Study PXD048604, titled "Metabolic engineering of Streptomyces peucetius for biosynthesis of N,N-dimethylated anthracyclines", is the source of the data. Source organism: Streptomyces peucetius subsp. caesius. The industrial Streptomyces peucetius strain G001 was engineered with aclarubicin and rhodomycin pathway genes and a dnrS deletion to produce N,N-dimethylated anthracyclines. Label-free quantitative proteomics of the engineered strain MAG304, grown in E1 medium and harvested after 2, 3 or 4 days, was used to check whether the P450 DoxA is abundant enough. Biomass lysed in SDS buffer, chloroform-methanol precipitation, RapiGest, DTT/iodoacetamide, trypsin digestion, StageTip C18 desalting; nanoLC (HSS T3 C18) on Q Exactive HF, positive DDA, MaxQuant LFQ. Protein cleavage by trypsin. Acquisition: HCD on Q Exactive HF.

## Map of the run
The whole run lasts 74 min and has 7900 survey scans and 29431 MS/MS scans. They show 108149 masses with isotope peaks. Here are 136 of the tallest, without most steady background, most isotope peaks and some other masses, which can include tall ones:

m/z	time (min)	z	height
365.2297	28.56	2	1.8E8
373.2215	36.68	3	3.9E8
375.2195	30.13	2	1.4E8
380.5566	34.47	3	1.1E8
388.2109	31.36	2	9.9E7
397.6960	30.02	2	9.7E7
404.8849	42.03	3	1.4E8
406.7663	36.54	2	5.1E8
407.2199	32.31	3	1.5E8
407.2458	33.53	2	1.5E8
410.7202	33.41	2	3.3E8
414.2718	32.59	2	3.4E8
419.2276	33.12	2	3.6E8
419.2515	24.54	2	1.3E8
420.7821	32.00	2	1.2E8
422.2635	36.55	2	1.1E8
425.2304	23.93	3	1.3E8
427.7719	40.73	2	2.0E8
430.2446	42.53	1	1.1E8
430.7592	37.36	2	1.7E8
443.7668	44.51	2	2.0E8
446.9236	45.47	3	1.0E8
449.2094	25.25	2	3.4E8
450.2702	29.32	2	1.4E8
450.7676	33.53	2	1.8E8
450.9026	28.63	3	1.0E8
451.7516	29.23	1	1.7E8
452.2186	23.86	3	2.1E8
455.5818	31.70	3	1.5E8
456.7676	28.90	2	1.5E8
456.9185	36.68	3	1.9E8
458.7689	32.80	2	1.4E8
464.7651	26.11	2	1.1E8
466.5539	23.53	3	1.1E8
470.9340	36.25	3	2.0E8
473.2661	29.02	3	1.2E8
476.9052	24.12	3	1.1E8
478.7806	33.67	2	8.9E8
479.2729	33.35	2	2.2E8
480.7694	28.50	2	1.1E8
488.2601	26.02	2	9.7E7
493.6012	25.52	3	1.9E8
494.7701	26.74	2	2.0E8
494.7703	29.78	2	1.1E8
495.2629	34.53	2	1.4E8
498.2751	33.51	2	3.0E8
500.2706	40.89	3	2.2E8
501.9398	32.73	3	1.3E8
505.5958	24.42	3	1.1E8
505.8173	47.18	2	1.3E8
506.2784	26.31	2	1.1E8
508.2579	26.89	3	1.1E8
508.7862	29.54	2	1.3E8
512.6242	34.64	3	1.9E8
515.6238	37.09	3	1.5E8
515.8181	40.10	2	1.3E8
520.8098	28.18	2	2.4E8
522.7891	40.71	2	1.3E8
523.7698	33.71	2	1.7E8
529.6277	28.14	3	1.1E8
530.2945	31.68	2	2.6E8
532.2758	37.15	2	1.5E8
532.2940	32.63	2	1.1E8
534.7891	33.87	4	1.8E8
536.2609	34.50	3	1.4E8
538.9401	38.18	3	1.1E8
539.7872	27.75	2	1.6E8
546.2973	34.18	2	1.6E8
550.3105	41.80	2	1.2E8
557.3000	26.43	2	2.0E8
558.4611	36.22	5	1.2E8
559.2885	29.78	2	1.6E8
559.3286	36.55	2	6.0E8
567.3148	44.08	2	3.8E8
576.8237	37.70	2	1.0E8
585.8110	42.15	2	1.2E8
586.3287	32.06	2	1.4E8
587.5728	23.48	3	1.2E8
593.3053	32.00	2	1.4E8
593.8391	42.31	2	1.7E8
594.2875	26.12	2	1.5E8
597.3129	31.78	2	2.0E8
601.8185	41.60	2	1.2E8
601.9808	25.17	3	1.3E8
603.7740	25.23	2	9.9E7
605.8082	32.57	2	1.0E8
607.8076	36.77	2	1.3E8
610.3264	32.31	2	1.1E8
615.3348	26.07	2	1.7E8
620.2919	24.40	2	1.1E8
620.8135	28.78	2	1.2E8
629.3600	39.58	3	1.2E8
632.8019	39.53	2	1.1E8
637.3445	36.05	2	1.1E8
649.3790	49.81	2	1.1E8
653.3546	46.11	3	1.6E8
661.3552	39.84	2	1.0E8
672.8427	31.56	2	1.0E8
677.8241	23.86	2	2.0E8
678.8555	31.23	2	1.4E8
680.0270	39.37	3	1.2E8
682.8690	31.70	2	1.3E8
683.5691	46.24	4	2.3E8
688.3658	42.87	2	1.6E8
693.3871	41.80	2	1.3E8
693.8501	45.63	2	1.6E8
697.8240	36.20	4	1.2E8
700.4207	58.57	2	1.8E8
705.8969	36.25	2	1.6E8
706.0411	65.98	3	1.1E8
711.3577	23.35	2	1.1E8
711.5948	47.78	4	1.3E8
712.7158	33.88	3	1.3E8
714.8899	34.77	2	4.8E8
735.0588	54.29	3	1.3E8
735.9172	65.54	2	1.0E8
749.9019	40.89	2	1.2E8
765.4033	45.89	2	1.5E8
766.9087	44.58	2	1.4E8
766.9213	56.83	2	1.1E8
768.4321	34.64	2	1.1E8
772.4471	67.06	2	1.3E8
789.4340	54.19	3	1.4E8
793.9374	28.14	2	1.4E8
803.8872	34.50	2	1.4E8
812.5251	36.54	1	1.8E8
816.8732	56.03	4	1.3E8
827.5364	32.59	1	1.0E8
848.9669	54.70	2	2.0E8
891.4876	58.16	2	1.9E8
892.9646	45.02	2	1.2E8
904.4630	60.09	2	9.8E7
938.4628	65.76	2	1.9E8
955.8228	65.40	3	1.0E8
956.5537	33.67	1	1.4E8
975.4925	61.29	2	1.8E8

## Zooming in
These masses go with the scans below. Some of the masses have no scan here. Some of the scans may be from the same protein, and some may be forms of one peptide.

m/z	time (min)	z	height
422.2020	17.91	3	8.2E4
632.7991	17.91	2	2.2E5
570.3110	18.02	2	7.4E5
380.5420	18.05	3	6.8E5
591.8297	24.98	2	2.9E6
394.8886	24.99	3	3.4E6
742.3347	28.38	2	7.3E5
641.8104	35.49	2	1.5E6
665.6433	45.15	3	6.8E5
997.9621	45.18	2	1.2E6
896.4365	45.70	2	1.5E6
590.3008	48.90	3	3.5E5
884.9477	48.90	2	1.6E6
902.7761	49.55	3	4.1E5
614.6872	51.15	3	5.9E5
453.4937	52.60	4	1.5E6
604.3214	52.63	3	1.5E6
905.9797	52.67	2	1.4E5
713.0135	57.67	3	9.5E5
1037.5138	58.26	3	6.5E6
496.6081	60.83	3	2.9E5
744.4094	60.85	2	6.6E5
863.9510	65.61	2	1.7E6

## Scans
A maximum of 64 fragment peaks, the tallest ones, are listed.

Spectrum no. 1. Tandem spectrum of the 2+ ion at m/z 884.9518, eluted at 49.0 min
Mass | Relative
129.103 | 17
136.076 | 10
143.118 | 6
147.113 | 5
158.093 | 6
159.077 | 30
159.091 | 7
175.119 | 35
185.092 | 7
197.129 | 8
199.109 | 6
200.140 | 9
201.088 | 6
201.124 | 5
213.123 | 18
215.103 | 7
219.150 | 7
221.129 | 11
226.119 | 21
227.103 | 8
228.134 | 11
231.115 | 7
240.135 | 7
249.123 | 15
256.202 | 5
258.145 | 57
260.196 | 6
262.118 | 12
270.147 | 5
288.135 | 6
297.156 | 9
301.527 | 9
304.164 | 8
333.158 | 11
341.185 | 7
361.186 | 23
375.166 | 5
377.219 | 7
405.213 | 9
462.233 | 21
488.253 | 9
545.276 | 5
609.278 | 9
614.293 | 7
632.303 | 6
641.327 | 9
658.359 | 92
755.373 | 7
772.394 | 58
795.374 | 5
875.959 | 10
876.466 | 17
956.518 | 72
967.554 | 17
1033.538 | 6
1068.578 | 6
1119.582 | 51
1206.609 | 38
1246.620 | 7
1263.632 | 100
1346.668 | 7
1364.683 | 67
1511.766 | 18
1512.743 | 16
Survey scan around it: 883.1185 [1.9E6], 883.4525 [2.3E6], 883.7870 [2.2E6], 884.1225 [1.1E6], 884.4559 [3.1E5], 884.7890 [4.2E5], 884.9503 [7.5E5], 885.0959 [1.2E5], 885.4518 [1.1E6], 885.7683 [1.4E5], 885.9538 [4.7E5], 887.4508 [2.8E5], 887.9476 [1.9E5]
Fragment annotation: Imm-Y at 136.076, y1-NH3+ at 158.093, b2+ at 159.077, y1+ at 175.119, int PV at 197.129, int LN-CO at 200.140, int VT at 201.124, int FT-CO at 221.129, int LN at 228.134, int FT-H2O at 231.115, b3-H2O+ at 240.135, int FT at 249.123, b3+ at 258.145, y2+ at 304.164, y3+ at 361.186, a4+ at 377.219, b4+ at 405.213, y4+ at 462.233, b5-H2O+ at 488.253, b6-H2O+ at 545.276, b7-H2O+ at 632.303, y6-NH3+ at 641.327, y6+ at 658.359, y7-NH3+ at 755.373, y7+ at 772.394, b8-H2O+ at 795.374, y9+ at 956.518, y10+ at 1119.582, y11+ at 1206.609, y12-NH3+ at 1246.620, y12+ at 1263.632, y13-H2O+ at 1346.668, y13+ at 1364.683, y14+ at 1511.766
Rank 1: TGVFTGSYALNPVTGER
P(correct): 99%
From: Leucine--tRNA ligase (leuS, A0ABY6I516)

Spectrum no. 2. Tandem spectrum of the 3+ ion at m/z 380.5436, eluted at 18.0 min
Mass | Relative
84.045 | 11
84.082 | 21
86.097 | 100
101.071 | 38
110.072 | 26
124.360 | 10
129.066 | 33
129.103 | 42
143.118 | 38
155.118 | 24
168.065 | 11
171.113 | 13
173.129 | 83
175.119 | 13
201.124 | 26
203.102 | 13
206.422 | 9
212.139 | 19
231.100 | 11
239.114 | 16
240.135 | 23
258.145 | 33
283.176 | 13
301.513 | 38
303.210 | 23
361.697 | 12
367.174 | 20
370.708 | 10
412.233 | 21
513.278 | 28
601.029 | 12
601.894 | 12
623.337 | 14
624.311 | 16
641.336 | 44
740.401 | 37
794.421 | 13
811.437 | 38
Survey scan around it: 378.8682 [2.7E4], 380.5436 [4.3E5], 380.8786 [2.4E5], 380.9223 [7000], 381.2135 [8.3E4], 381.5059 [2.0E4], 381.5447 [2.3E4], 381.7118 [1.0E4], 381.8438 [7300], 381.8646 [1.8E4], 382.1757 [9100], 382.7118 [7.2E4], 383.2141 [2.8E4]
Fragment annotation: Imm-Q-NH3 at 84.045, Imm-K-NH3 at 84.082, Imm-L/I at 86.097, a2+ at 101.071, Imm-H at 110.072, b2+ at 129.066, y1-H2O+ at 129.103, int AV-CO at 143.118, int AV at 171.113, int SI-CO at 173.129, int SI at 201.124, int TH at 239.114, y2-NH3+ at 258.145, y6-H2O++ at 361.697, int QTH at 367.174, y6++ at 370.708, y3+ at 412.233, y4+ at 513.278, y5-H2O+ at 623.337, y5-NH3+ at 624.311, y5+ at 641.336, y6+ at 740.401, y7-NH3+ at 794.421, y7+ at 811.437
Rank 1: AGSIAVQTHQK
P(correct): 99%

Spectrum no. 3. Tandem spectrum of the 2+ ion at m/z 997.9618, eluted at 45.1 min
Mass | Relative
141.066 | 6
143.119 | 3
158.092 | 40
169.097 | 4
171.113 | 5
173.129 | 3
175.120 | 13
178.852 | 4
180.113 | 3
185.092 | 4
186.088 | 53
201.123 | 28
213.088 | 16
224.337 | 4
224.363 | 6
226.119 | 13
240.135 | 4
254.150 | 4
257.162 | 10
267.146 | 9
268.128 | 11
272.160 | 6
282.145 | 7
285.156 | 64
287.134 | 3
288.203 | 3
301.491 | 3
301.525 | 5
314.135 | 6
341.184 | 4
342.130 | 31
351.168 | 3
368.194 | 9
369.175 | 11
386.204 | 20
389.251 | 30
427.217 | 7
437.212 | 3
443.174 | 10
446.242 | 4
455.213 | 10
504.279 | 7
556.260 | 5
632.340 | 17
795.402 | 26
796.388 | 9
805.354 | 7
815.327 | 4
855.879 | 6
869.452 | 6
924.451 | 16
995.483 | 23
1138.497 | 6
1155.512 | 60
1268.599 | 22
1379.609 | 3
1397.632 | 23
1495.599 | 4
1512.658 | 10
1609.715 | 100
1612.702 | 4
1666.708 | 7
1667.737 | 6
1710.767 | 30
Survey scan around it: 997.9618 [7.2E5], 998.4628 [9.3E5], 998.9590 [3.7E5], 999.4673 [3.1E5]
Fragment annotation: int AV-CO at 143.119, a2+ at 158.092, int AV at 171.113, int VT-CO at 173.129, y1+ at 175.120, int PD-CO at 185.092, b2+ at 186.088, int VT at 201.123, int PD at 213.088, int AVT-H2O at 254.150, a3+ at 257.162, b3-H2O+ at 267.146, b3-NH3+ at 268.128, int AVT at 272.160, b3+ at 285.156, y2+ at 288.203, int TPD at 314.135, int PDE at 342.130, b4-H2O+ at 368.194, b4-NH3+ at 369.175, b4+ at 386.204, y3+ at 389.251, int PDEI at 455.213, y4+ at 504.279, y6+ at 632.340, y7+ at 795.402, y14++ at 805.354, y15++ at 855.879, y8+ at 924.451, y9+ at 995.483, y10-NH3+ at 1138.497, y10+ at 1155.512, y11+ at 1268.599, y12-H2O+ at 1379.609, y12+ at 1397.632, y13+ at 1512.658, y14+ at 1609.715, y15+ at 1710.767
Rank 1: NAVTPDEIC[Carbamidomethyl]AEYGADTLR
P(correct): 99%
From: Leucine--tRNA ligase (leuS, A0ABY6I516)

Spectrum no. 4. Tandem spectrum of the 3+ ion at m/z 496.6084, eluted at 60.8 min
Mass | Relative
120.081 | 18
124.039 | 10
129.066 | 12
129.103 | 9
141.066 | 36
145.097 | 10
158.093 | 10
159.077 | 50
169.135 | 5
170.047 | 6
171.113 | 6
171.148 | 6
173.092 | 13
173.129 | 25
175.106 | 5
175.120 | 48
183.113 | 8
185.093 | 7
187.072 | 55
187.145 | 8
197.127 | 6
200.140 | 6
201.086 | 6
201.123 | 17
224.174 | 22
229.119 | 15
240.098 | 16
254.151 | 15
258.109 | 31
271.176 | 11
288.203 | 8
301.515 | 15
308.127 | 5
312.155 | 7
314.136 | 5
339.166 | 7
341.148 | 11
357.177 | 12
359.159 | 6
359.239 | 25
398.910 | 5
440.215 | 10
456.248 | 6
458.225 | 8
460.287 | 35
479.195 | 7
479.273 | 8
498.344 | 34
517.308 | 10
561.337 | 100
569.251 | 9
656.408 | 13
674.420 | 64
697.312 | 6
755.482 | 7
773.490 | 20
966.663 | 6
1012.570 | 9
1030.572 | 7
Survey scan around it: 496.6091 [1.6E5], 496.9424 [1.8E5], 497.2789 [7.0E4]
Fragment annotation: int AT-CO at 145.097, y1-NH3+ at 158.093, a2+ at 159.077, int AT at 173.092, int TV-CO at 173.129, y1+ at 175.120, int TV-H2O at 183.113, b2+ at 187.072, int EA at 201.086, int TV at 201.123, int VE at 229.119, b3-H2O+ at 240.098, b3+ at 258.109, y2-NH3+ at 271.176, y2+ at 288.203, int VEQ-H2O at 339.166, b4-H2O+ at 341.148, int VEQ at 357.177, b4+ at 359.159, y3+ at 359.239, b5-H2O+ at 440.215, int VEQV at 456.248, b5+ at 458.225, y4+ at 460.287, y5+ at 561.337, y6-H2O+ at 656.408, y6+ at 674.420, b7-H2O+ at 697.312, y7-H2O+ at 755.482, y7+ at 773.490
Rank 1: GEATVEQVLTTALR
P(correct): 99%

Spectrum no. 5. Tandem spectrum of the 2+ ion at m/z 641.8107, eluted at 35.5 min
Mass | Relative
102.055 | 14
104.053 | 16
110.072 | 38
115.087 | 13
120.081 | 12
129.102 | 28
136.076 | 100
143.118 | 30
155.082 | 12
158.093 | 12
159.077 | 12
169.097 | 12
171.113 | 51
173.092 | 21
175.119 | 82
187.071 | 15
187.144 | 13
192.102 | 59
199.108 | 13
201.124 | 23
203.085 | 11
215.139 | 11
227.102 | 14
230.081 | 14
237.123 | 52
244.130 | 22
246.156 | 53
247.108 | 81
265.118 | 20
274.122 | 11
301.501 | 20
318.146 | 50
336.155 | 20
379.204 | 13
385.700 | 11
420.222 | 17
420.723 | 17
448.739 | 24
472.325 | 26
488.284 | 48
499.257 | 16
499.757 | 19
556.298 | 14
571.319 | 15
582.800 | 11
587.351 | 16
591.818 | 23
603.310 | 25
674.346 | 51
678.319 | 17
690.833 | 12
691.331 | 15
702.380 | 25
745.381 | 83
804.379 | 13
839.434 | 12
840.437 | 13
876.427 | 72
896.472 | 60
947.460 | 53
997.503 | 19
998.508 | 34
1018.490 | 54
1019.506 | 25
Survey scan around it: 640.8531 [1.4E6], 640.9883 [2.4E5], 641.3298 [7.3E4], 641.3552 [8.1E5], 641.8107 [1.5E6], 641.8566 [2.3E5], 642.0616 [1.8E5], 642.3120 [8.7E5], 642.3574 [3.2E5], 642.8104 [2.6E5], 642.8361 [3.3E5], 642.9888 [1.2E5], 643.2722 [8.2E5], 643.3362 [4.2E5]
Fragment annotation: Imm-E at 102.055, Imm-M at 104.053, Imm-Y at 136.076, int TA-H2O at 155.082, y1-NH3+ at 158.093, int AD-CO at 159.077, int TA at 173.092, y1+ at 175.119, int AD at 187.071, int AM at 203.085, a2+ at 237.123, int TAA at 244.130, y2+ at 246.156, b2-H2O+ at 247.108, b2+ at 265.118, int AAM at 274.122, b3-H2O+ at 318.146, b3+ at 336.155, y4+ at 488.284, y5+ at 603.310, y6+ at 674.346, y7+ at 745.381, y8+ at 876.427, y9+ at 947.460, y10+ at 1018.490
Rank 1: YTAAMAADIEAR
P(correct): 99%
From: Leucine--tRNA ligase (leuS, A0ABY6I516)
Further peaks fit a co-eluting peptide: VALTGHDDILAR [z=2] - b2+ at 171.113, y4+ at 472.325, y5+ at 587.351, y6+ at 702.380, y7+ at 839.434, y9+ at 997.503

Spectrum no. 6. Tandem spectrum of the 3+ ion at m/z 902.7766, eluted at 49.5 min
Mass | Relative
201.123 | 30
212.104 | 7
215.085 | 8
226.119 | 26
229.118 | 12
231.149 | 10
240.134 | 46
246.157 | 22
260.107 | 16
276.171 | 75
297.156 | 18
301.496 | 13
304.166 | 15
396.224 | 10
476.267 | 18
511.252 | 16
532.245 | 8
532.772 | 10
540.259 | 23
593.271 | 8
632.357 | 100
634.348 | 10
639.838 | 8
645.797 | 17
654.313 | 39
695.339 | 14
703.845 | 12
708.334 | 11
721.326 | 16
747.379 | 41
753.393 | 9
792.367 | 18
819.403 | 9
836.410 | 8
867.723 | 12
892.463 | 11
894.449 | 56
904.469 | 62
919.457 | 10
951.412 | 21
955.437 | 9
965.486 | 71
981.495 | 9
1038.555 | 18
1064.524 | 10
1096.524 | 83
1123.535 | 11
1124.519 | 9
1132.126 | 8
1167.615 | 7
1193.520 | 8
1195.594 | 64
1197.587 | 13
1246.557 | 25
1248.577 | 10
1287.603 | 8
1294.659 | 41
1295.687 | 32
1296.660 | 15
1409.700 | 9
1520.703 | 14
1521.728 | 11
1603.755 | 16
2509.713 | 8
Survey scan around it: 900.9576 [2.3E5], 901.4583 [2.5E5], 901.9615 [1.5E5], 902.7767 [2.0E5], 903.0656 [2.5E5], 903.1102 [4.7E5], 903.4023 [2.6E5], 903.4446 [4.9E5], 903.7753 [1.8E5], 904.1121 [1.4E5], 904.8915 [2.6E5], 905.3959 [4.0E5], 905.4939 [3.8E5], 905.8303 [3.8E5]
Fragment annotation: nothing assigned
Rank 1: no confident match

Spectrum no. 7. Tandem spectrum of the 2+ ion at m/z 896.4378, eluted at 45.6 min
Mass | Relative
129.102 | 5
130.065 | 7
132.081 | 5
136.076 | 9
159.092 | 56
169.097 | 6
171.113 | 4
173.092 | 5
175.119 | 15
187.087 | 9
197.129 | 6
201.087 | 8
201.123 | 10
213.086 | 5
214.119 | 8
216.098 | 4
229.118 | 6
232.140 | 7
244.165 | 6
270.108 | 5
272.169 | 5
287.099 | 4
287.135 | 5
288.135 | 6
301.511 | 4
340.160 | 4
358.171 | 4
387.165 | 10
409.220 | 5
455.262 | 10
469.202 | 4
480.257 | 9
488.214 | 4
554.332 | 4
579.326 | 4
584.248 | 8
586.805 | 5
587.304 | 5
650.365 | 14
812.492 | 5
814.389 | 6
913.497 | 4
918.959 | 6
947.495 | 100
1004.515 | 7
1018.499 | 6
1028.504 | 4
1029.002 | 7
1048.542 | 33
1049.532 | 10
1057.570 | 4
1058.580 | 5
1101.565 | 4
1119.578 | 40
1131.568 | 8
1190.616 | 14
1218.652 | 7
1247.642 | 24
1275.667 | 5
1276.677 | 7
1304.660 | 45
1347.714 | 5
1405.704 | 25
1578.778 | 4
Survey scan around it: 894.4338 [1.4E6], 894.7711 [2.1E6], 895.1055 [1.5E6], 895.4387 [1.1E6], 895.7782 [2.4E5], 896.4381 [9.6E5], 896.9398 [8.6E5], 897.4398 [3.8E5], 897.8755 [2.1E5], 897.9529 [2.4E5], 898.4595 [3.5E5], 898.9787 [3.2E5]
Fragment annotation: Imm-Y at 136.076, Imm-W at 159.092, int PA at 169.097, int AV at 171.113, a2+ at 173.092, y1+ at 175.119, b2+ at 201.087, int TGG at 216.098, int TGGA at 287.135, int WT at 288.135, b3+ at 387.165, y3+ at 409.220, y4+ at 480.257, b4+ at 488.214, y5+ at 579.326, b6-H2O+ at 584.248, y12-H2O++ at 586.805, y12-NH3++ at 587.304, y6+ at 650.365, y9+ at 947.495, y10+ at 1048.542, y11-H2O+ at 1101.565, y11+ at 1119.578, y12+ at 1190.616, y13+ at 1247.642, y14+ at 1304.660, y15+ at 1405.704
Rank 1: EAWTGGAATPAEAVAAYR
P(correct): 99%
From: Leucine--tRNA ligase (leuS, A0ABY6I516)

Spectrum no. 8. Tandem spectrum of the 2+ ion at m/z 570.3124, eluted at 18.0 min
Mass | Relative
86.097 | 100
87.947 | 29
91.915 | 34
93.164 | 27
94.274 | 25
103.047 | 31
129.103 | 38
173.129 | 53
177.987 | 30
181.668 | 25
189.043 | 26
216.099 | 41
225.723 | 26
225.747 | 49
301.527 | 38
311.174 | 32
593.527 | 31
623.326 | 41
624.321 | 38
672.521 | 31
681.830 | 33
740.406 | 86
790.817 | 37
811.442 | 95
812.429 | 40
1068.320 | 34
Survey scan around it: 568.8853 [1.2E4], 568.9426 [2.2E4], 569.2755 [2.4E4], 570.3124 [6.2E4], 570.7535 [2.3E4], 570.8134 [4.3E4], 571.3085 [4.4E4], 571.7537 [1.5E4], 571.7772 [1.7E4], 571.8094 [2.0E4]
Fragment annotation: Imm-L/I at 86.097, y1-H2O+ at 129.103, b3+ at 216.099, b4-H2O+ at 311.174, y5-H2O+ at 623.326, y5-NH3+ at 624.321, y6+ at 740.406, y7+ at 811.442
Rank 1: AGSIAVQTHQK
P(correct): 90%

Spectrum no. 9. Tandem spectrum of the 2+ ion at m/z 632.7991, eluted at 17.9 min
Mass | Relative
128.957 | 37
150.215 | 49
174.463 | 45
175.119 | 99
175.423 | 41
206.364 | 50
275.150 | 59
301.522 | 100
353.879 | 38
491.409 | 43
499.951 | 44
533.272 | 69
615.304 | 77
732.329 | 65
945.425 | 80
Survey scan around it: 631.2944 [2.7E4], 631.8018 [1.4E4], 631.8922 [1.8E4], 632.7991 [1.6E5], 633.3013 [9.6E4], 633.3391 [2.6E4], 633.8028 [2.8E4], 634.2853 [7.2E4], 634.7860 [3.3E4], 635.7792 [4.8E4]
Fragment annotation: y1+ at 175.119, y5+ at 533.272, b6+ at 732.329, y9+ at 945.425
Rank 1: RYPEADGTAER
P(correct): 90%

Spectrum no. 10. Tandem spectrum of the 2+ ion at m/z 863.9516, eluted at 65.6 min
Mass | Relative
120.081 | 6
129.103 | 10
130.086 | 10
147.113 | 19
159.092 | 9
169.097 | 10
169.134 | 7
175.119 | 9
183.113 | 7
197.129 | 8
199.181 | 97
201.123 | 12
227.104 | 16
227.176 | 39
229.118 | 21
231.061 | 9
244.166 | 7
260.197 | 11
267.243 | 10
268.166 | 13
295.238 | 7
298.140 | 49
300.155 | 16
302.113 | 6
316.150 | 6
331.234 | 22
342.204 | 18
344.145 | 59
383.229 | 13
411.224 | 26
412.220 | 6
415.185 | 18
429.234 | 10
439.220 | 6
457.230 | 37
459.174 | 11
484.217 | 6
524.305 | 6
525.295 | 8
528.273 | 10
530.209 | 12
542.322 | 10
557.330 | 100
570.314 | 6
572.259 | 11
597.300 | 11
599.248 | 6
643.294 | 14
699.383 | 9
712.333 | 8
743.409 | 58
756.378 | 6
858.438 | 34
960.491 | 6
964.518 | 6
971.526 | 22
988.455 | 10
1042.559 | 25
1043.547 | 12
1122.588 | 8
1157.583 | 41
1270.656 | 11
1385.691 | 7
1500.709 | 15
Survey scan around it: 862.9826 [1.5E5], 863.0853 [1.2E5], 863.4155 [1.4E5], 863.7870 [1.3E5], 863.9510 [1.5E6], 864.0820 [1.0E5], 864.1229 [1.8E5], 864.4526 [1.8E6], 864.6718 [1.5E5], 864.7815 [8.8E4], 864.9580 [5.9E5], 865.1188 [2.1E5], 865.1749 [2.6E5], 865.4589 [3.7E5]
Fragment annotation: y1-H2O+ at 129.103, y1-NH3+ at 130.086, y1+ at 147.113, Imm-W at 159.092, a2+ at 199.181, int LD-CO at 201.123, int PE at 227.104, b2+ at 227.176, int LD at 229.118, int DD at 231.061, y2+ at 260.197, int PEA at 298.140, int LDA at 300.155, int DW at 302.113, y3+ at 331.234, b3+ at 342.204, int LDD at 344.145, int PEAI at 411.224, int DLDA at 415.185, a4+ at 429.234, b4-H2O+ at 439.220, b4+ at 457.230, int DDLD at 459.174, int WPEA at 484.217, a5+ at 542.322, y5+ at 557.330, b5+ at 570.314, y6+ at 743.409, b7+ at 756.378, y7+ at 858.438, y8+ at 971.526, y9+ at 1042.559, y10+ at 1157.583, y12+ at 1385.691, y13+ at 1500.709
Rank 1: LLDDLDALDWPEAIK
P(correct): 99%
From: Leucine--tRNA ligase (leuS, A0ABY6I516)

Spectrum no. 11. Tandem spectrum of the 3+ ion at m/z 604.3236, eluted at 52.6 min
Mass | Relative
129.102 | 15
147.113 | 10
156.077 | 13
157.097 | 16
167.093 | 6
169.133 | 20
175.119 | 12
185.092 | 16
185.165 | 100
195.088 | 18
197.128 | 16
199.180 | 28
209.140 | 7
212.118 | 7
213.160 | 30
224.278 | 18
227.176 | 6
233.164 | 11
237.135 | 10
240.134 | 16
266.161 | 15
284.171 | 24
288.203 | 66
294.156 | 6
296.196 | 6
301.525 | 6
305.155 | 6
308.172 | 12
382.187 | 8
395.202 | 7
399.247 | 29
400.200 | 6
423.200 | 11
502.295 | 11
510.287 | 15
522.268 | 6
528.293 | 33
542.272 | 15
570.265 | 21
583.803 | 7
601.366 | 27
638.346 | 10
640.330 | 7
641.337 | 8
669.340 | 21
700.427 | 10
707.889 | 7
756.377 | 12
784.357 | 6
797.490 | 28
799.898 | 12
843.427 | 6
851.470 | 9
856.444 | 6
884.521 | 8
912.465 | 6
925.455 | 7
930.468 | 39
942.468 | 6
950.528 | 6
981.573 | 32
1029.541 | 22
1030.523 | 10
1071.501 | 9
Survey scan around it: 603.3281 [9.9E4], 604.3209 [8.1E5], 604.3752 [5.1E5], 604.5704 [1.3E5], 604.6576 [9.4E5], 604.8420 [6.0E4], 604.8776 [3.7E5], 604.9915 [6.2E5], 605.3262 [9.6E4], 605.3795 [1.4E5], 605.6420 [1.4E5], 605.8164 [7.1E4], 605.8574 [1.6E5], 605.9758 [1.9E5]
Fragment annotation: y1-H2O+ at 129.102, y1+ at 147.113, a2+ at 185.165, b2+ at 213.160, y2-H2O+ at 266.161, y2+ at 284.171, int GHV at 294.156, int LGH at 308.172, int PFH at 382.187, int DLGH at 423.200, y4+ at 528.293, y10++ at 583.803, y14++ at 799.898, y15++ at 856.444, y8-H2O+ at 912.465, y8+ at 930.468, y9+ at 1029.541
Rank 1: VLFDLGHVSSVEPFHK
P(correct): 99%
From: Leucine--tRNA ligase (leuS, A0ABY6I516)
Further peaks fit a co-eluting peptide: LIPSPVVVDIR [z=2] - y1+ at 175.119, b2+ at 227.176, y2+ at 288.203, y4+ at 502.295, y5+ at 601.366, y7+ at 797.490, y8+ at 884.521, y9+ at 981.573

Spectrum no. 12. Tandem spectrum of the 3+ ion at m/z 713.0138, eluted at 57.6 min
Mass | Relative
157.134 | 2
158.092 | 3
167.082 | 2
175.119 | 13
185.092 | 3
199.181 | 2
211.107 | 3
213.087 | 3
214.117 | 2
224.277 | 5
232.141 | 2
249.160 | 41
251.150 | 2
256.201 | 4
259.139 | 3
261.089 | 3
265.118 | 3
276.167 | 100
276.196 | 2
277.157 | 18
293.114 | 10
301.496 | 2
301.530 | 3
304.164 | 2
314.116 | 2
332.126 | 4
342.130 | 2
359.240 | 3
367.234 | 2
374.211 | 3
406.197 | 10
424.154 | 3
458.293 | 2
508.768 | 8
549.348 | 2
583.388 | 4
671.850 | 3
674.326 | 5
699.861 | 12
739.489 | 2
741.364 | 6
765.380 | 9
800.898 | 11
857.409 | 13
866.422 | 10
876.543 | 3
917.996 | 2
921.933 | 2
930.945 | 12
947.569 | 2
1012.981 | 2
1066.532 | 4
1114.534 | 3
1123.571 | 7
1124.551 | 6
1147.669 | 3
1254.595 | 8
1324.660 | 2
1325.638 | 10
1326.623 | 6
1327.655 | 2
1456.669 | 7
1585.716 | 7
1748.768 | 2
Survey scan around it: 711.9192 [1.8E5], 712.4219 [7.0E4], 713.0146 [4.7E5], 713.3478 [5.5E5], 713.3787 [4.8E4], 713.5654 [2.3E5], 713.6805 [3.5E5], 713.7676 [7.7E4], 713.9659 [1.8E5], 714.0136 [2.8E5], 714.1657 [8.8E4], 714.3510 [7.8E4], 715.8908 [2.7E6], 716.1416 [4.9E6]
Fragment annotation: y1-NH3+ at 158.092, y1+ at 175.119, a2+ at 249.160, int EM at 261.089, int YE-CO at 265.118, y2+ at 276.167, b2+ at 277.157, int YE at 293.114, int EMA-H2O at 314.116, int EMA at 332.126, b3+ at 406.197, int YEM at 424.154, y8++ at 508.768, y5+ at 674.326, y12++ at 699.861, y13++ at 765.380, y14++ at 800.898, y15-H2O++ at 857.409, y15++ at 866.422, y16-H2O++ at 921.933, y16++ at 930.945, y9-NH3+ at 1114.534, y11-NH3+ at 1324.660
Rank 1: LYEMAMGPLDVSRPWDTR
P(correct): 99%
From: Leucine--tRNA ligase (leuS, A0ABY6I516)

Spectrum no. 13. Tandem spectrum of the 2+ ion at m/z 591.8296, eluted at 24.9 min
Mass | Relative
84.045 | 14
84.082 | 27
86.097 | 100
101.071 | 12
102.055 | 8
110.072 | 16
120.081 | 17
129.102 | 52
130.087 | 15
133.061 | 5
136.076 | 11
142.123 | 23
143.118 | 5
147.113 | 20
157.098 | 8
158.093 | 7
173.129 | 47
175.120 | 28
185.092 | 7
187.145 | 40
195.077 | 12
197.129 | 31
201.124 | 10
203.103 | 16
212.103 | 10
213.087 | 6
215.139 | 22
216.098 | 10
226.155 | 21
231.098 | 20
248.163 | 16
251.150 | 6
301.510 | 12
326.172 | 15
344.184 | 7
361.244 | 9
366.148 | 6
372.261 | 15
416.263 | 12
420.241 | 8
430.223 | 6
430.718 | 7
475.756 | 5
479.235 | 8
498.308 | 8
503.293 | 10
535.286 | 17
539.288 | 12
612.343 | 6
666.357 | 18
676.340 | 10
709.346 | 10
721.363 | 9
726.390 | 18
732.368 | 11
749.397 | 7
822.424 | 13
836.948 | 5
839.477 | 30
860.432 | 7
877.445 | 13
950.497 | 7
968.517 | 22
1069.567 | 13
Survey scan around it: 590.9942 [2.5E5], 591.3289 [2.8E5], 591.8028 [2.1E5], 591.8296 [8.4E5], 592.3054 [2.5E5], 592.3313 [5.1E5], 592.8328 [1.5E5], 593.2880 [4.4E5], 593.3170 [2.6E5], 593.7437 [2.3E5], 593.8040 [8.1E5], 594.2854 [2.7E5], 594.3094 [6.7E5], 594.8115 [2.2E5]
Fragment annotation: Imm-E-H2O at 84.045, Imm-K-NH3 at 84.082, Imm-L/I at 86.097, Imm-E at 102.055, Imm-H at 110.072, y1-H2O+ at 129.102, y1-NH3+ at 130.087, y1+ at 147.113, a2+ at 187.145, b2-H2O+ at 197.129, int TE-CO at 203.103, int TE-H2O at 213.087, b2+ at 215.139, int TE at 231.098, y2+ at 248.163, int HL at 251.150, b3-H2O+ at 326.172, b3+ at 344.184, y3+ at 361.244, y7++ at 420.241, y8-H2O++ at 475.756, int LNNH at 479.235, y4+ at 498.308, y9++ at 535.286, y5+ at 612.343, y6+ at 726.390, y7+ at 839.477, y8-H2O+ at 950.497, y8+ at 968.517, y9+ at 1069.567
Rank 1: ITELNNHLTK
P(correct): 99%
From: Leucine--tRNA ligase (leuS, A0ABY6I516)

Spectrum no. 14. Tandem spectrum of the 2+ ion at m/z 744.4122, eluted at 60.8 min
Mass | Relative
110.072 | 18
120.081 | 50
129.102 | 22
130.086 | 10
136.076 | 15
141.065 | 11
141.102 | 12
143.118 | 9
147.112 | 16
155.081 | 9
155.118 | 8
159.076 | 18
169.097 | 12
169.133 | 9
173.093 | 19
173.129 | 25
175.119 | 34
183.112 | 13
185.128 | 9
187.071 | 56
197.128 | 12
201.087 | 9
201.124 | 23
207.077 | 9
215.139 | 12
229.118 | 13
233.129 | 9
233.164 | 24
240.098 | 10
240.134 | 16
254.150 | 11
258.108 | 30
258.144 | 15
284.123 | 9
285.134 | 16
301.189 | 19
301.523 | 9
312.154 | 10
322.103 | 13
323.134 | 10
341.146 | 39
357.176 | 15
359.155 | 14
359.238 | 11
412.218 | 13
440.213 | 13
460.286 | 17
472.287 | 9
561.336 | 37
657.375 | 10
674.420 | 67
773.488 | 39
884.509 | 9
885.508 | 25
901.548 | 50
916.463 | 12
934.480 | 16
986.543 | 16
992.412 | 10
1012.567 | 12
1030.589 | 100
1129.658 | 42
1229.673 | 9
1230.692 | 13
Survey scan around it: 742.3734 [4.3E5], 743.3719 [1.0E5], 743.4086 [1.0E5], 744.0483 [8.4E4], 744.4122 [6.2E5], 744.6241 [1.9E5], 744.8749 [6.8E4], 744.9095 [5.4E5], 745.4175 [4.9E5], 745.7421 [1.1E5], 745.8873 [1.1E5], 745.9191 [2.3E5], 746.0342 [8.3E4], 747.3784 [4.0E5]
Same neutral mass as scan 4, at another charge and at about the same time. Shared peaks include scan 4's b3+, b4+, y1+, y3+, y4+, y5+, y6+ and y7+.
Fragment annotation: int AT-H2O at 155.081, a2+ at 159.076, int AT at 173.093, int TV-CO at 173.129, y1+ at 175.119, int TV-H2O at 183.112, int AL at 185.128, b2+ at 187.071, int LT-H2O at 197.128, int EA at 201.087, int TV at 201.124, int LT at 215.139, int VE at 229.118, b3-H2O+ at 240.098, b3+ at 258.108, b4-H2O+ at 341.146, int VEQ at 357.176, b4+ at 359.155, y3+ at 359.238, b5-H2O+ at 440.213, y4+ at 460.286, y5+ at 561.336, y6+ at 674.420, y7+ at 773.488, y8+ at 901.548, y9+ at 1030.589, y10+ at 1129.658
Rank 1: GEATVEQVLTTALR
P(correct): 99%

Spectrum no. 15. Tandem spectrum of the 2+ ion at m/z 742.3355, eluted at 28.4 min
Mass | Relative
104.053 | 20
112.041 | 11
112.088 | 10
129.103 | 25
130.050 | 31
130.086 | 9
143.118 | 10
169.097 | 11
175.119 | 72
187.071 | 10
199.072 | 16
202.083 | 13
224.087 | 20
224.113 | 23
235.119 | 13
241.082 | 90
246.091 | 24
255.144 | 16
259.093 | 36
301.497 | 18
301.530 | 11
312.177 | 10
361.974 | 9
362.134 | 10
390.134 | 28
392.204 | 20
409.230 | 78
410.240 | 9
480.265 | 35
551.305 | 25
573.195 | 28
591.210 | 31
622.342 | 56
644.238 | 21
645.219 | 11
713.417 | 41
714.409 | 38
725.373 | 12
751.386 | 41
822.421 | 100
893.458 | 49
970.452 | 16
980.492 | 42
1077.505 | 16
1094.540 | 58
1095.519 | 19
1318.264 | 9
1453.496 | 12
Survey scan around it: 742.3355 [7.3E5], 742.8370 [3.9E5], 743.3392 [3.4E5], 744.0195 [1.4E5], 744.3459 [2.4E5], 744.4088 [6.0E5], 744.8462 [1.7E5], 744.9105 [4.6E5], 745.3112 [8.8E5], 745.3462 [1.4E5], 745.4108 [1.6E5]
Fragment annotation: Imm-M at 104.053, Imm-R-NH3 at 112.088, b1+ at 130.050, int AP at 169.097, y1+ at 175.119, int NS at 202.083, int PH at 235.119, b2-H2O+ at 241.082, int MN at 246.091, b2+ at 259.093, y2+ at 312.177, a3+ at 362.134, b3+ at 390.134, y3-NH3+ at 392.204, y3+ at 409.230, y4+ at 480.265, y5+ at 551.305, b5-H2O+ at 573.195, b5+ at 591.210, y6+ at 622.342, b6-H2O+ at 644.238, b6-NH3+ at 645.219, y7+ at 751.386, y8+ at 822.421, y9+ at 893.458, y10+ at 980.492, y11-NH3+ at 1077.505, y11+ at 1094.540
Rank 1: [Acetyl]-SEMNSAAEAAAPHR
P(correct): 99%
From: Leucine--tRNA ligase (leuS, A0ABY6I516)

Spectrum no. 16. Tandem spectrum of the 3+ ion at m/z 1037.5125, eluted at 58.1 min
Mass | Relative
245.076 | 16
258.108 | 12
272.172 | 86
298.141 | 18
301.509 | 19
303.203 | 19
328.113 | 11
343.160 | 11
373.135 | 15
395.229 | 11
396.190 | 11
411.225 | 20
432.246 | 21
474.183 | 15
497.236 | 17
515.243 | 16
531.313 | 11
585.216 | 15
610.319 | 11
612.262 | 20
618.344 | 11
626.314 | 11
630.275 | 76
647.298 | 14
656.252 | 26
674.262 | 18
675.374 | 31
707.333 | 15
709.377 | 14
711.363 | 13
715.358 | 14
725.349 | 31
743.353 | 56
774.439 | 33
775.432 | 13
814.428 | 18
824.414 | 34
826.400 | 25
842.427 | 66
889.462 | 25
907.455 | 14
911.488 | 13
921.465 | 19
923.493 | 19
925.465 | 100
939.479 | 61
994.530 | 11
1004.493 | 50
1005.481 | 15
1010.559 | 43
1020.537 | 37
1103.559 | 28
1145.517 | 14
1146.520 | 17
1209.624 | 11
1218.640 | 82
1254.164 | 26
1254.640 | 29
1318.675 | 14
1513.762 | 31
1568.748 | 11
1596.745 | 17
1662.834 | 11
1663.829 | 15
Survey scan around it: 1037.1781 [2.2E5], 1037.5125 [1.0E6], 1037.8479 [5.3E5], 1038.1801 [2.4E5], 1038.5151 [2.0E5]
Fragment annotation: nothing assigned
Rank 1: unassigned

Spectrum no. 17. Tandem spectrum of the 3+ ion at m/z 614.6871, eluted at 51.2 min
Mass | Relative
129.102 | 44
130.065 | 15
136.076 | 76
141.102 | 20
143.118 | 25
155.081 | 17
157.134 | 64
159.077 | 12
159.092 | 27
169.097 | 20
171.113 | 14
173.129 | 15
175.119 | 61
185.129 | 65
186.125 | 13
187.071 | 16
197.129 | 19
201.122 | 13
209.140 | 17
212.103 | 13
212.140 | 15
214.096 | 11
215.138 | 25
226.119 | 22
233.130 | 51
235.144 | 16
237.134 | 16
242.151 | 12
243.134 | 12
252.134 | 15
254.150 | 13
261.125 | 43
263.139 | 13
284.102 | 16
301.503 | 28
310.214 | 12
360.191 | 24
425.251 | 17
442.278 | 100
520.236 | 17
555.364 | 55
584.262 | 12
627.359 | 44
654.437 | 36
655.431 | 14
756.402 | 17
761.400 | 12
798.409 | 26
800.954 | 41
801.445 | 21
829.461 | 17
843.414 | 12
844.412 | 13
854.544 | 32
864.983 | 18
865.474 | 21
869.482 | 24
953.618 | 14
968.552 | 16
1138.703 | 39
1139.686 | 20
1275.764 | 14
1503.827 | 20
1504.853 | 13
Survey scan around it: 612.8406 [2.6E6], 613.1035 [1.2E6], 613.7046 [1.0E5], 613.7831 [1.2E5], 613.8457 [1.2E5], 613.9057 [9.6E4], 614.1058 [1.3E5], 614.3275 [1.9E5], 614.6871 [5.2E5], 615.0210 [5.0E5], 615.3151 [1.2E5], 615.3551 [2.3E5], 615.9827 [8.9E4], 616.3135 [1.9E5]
Fragment annotation: a2+ at 157.134, y1+ at 175.119, b2+ at 185.129, int AGP at 226.119, b3+ at 242.151, int GPP at 252.134, int VLP at 310.214, y4-NH3+ at 425.251, y4+ at 442.278, int PPMHG at 520.236, y5+ at 555.364, y6+ at 654.437, y15++ at 800.954, y16++ at 829.461, y8+ at 854.544, y17++ at 864.983, y9+ at 953.618, y11+ at 1138.703, y12+ at 1275.764
Rank 1: IAGPPMHGQVSLVLPVAR
P(correct): 99%

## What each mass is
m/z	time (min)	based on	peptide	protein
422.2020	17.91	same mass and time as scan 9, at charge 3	RYPEADGTAER	-
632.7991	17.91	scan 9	RYPEADGTAER	-
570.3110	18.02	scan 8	AGSIAVQTHQK	-
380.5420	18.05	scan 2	AGSIAVQTHQK	-
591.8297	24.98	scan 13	ITELNNHLTK	leuS
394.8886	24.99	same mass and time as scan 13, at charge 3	ITELNNHLTK	leuS
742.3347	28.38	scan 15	[Acetyl]-SEMNSAAEAAAPHR	leuS
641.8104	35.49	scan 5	YTAAMAADIEAR	leuS
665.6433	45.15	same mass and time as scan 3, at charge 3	NAVTPDEIC[Carbamidomethyl]AEYGADTLR	leuS
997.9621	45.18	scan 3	NAVTPDEIC[Carbamidomethyl]AEYGADTLR	leuS
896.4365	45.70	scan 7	EAWTGGAATPAEAVAAYR	leuS
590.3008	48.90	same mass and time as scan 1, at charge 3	TGVFTGSYALNPVTGER	leuS
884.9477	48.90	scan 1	TGVFTGSYALNPVTGER	leuS
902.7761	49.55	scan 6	unknown	-
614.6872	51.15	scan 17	IAGPPMHGQVSLVLPVAR	-
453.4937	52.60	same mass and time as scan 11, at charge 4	VLFDLGHVSSVEPFHK	leuS
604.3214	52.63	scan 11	VLFDLGHVSSVEPFHK	leuS
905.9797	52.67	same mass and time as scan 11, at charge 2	VLFDLGHVSSVEPFHK	leuS
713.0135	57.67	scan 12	LYEMAMGPLDVSRPWDTR	leuS
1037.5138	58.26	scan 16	unknown	-
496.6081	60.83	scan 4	GEATVEQVLTTALR	-
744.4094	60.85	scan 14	GEATVEQVLTTALR	-
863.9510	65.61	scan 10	LLDDLDALDWPEAIK	leuS

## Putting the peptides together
- Scans 1, 3, 5, 7, 10, 11, 12, 13 and 15: 9 peptides of Leucine--tRNA ligase (leuS, A0ABY6I516). These scans cover residues 2-27, 275-289, 355-372, 391-407, 661-676, 728-763 and 825-834 of its 950 residues.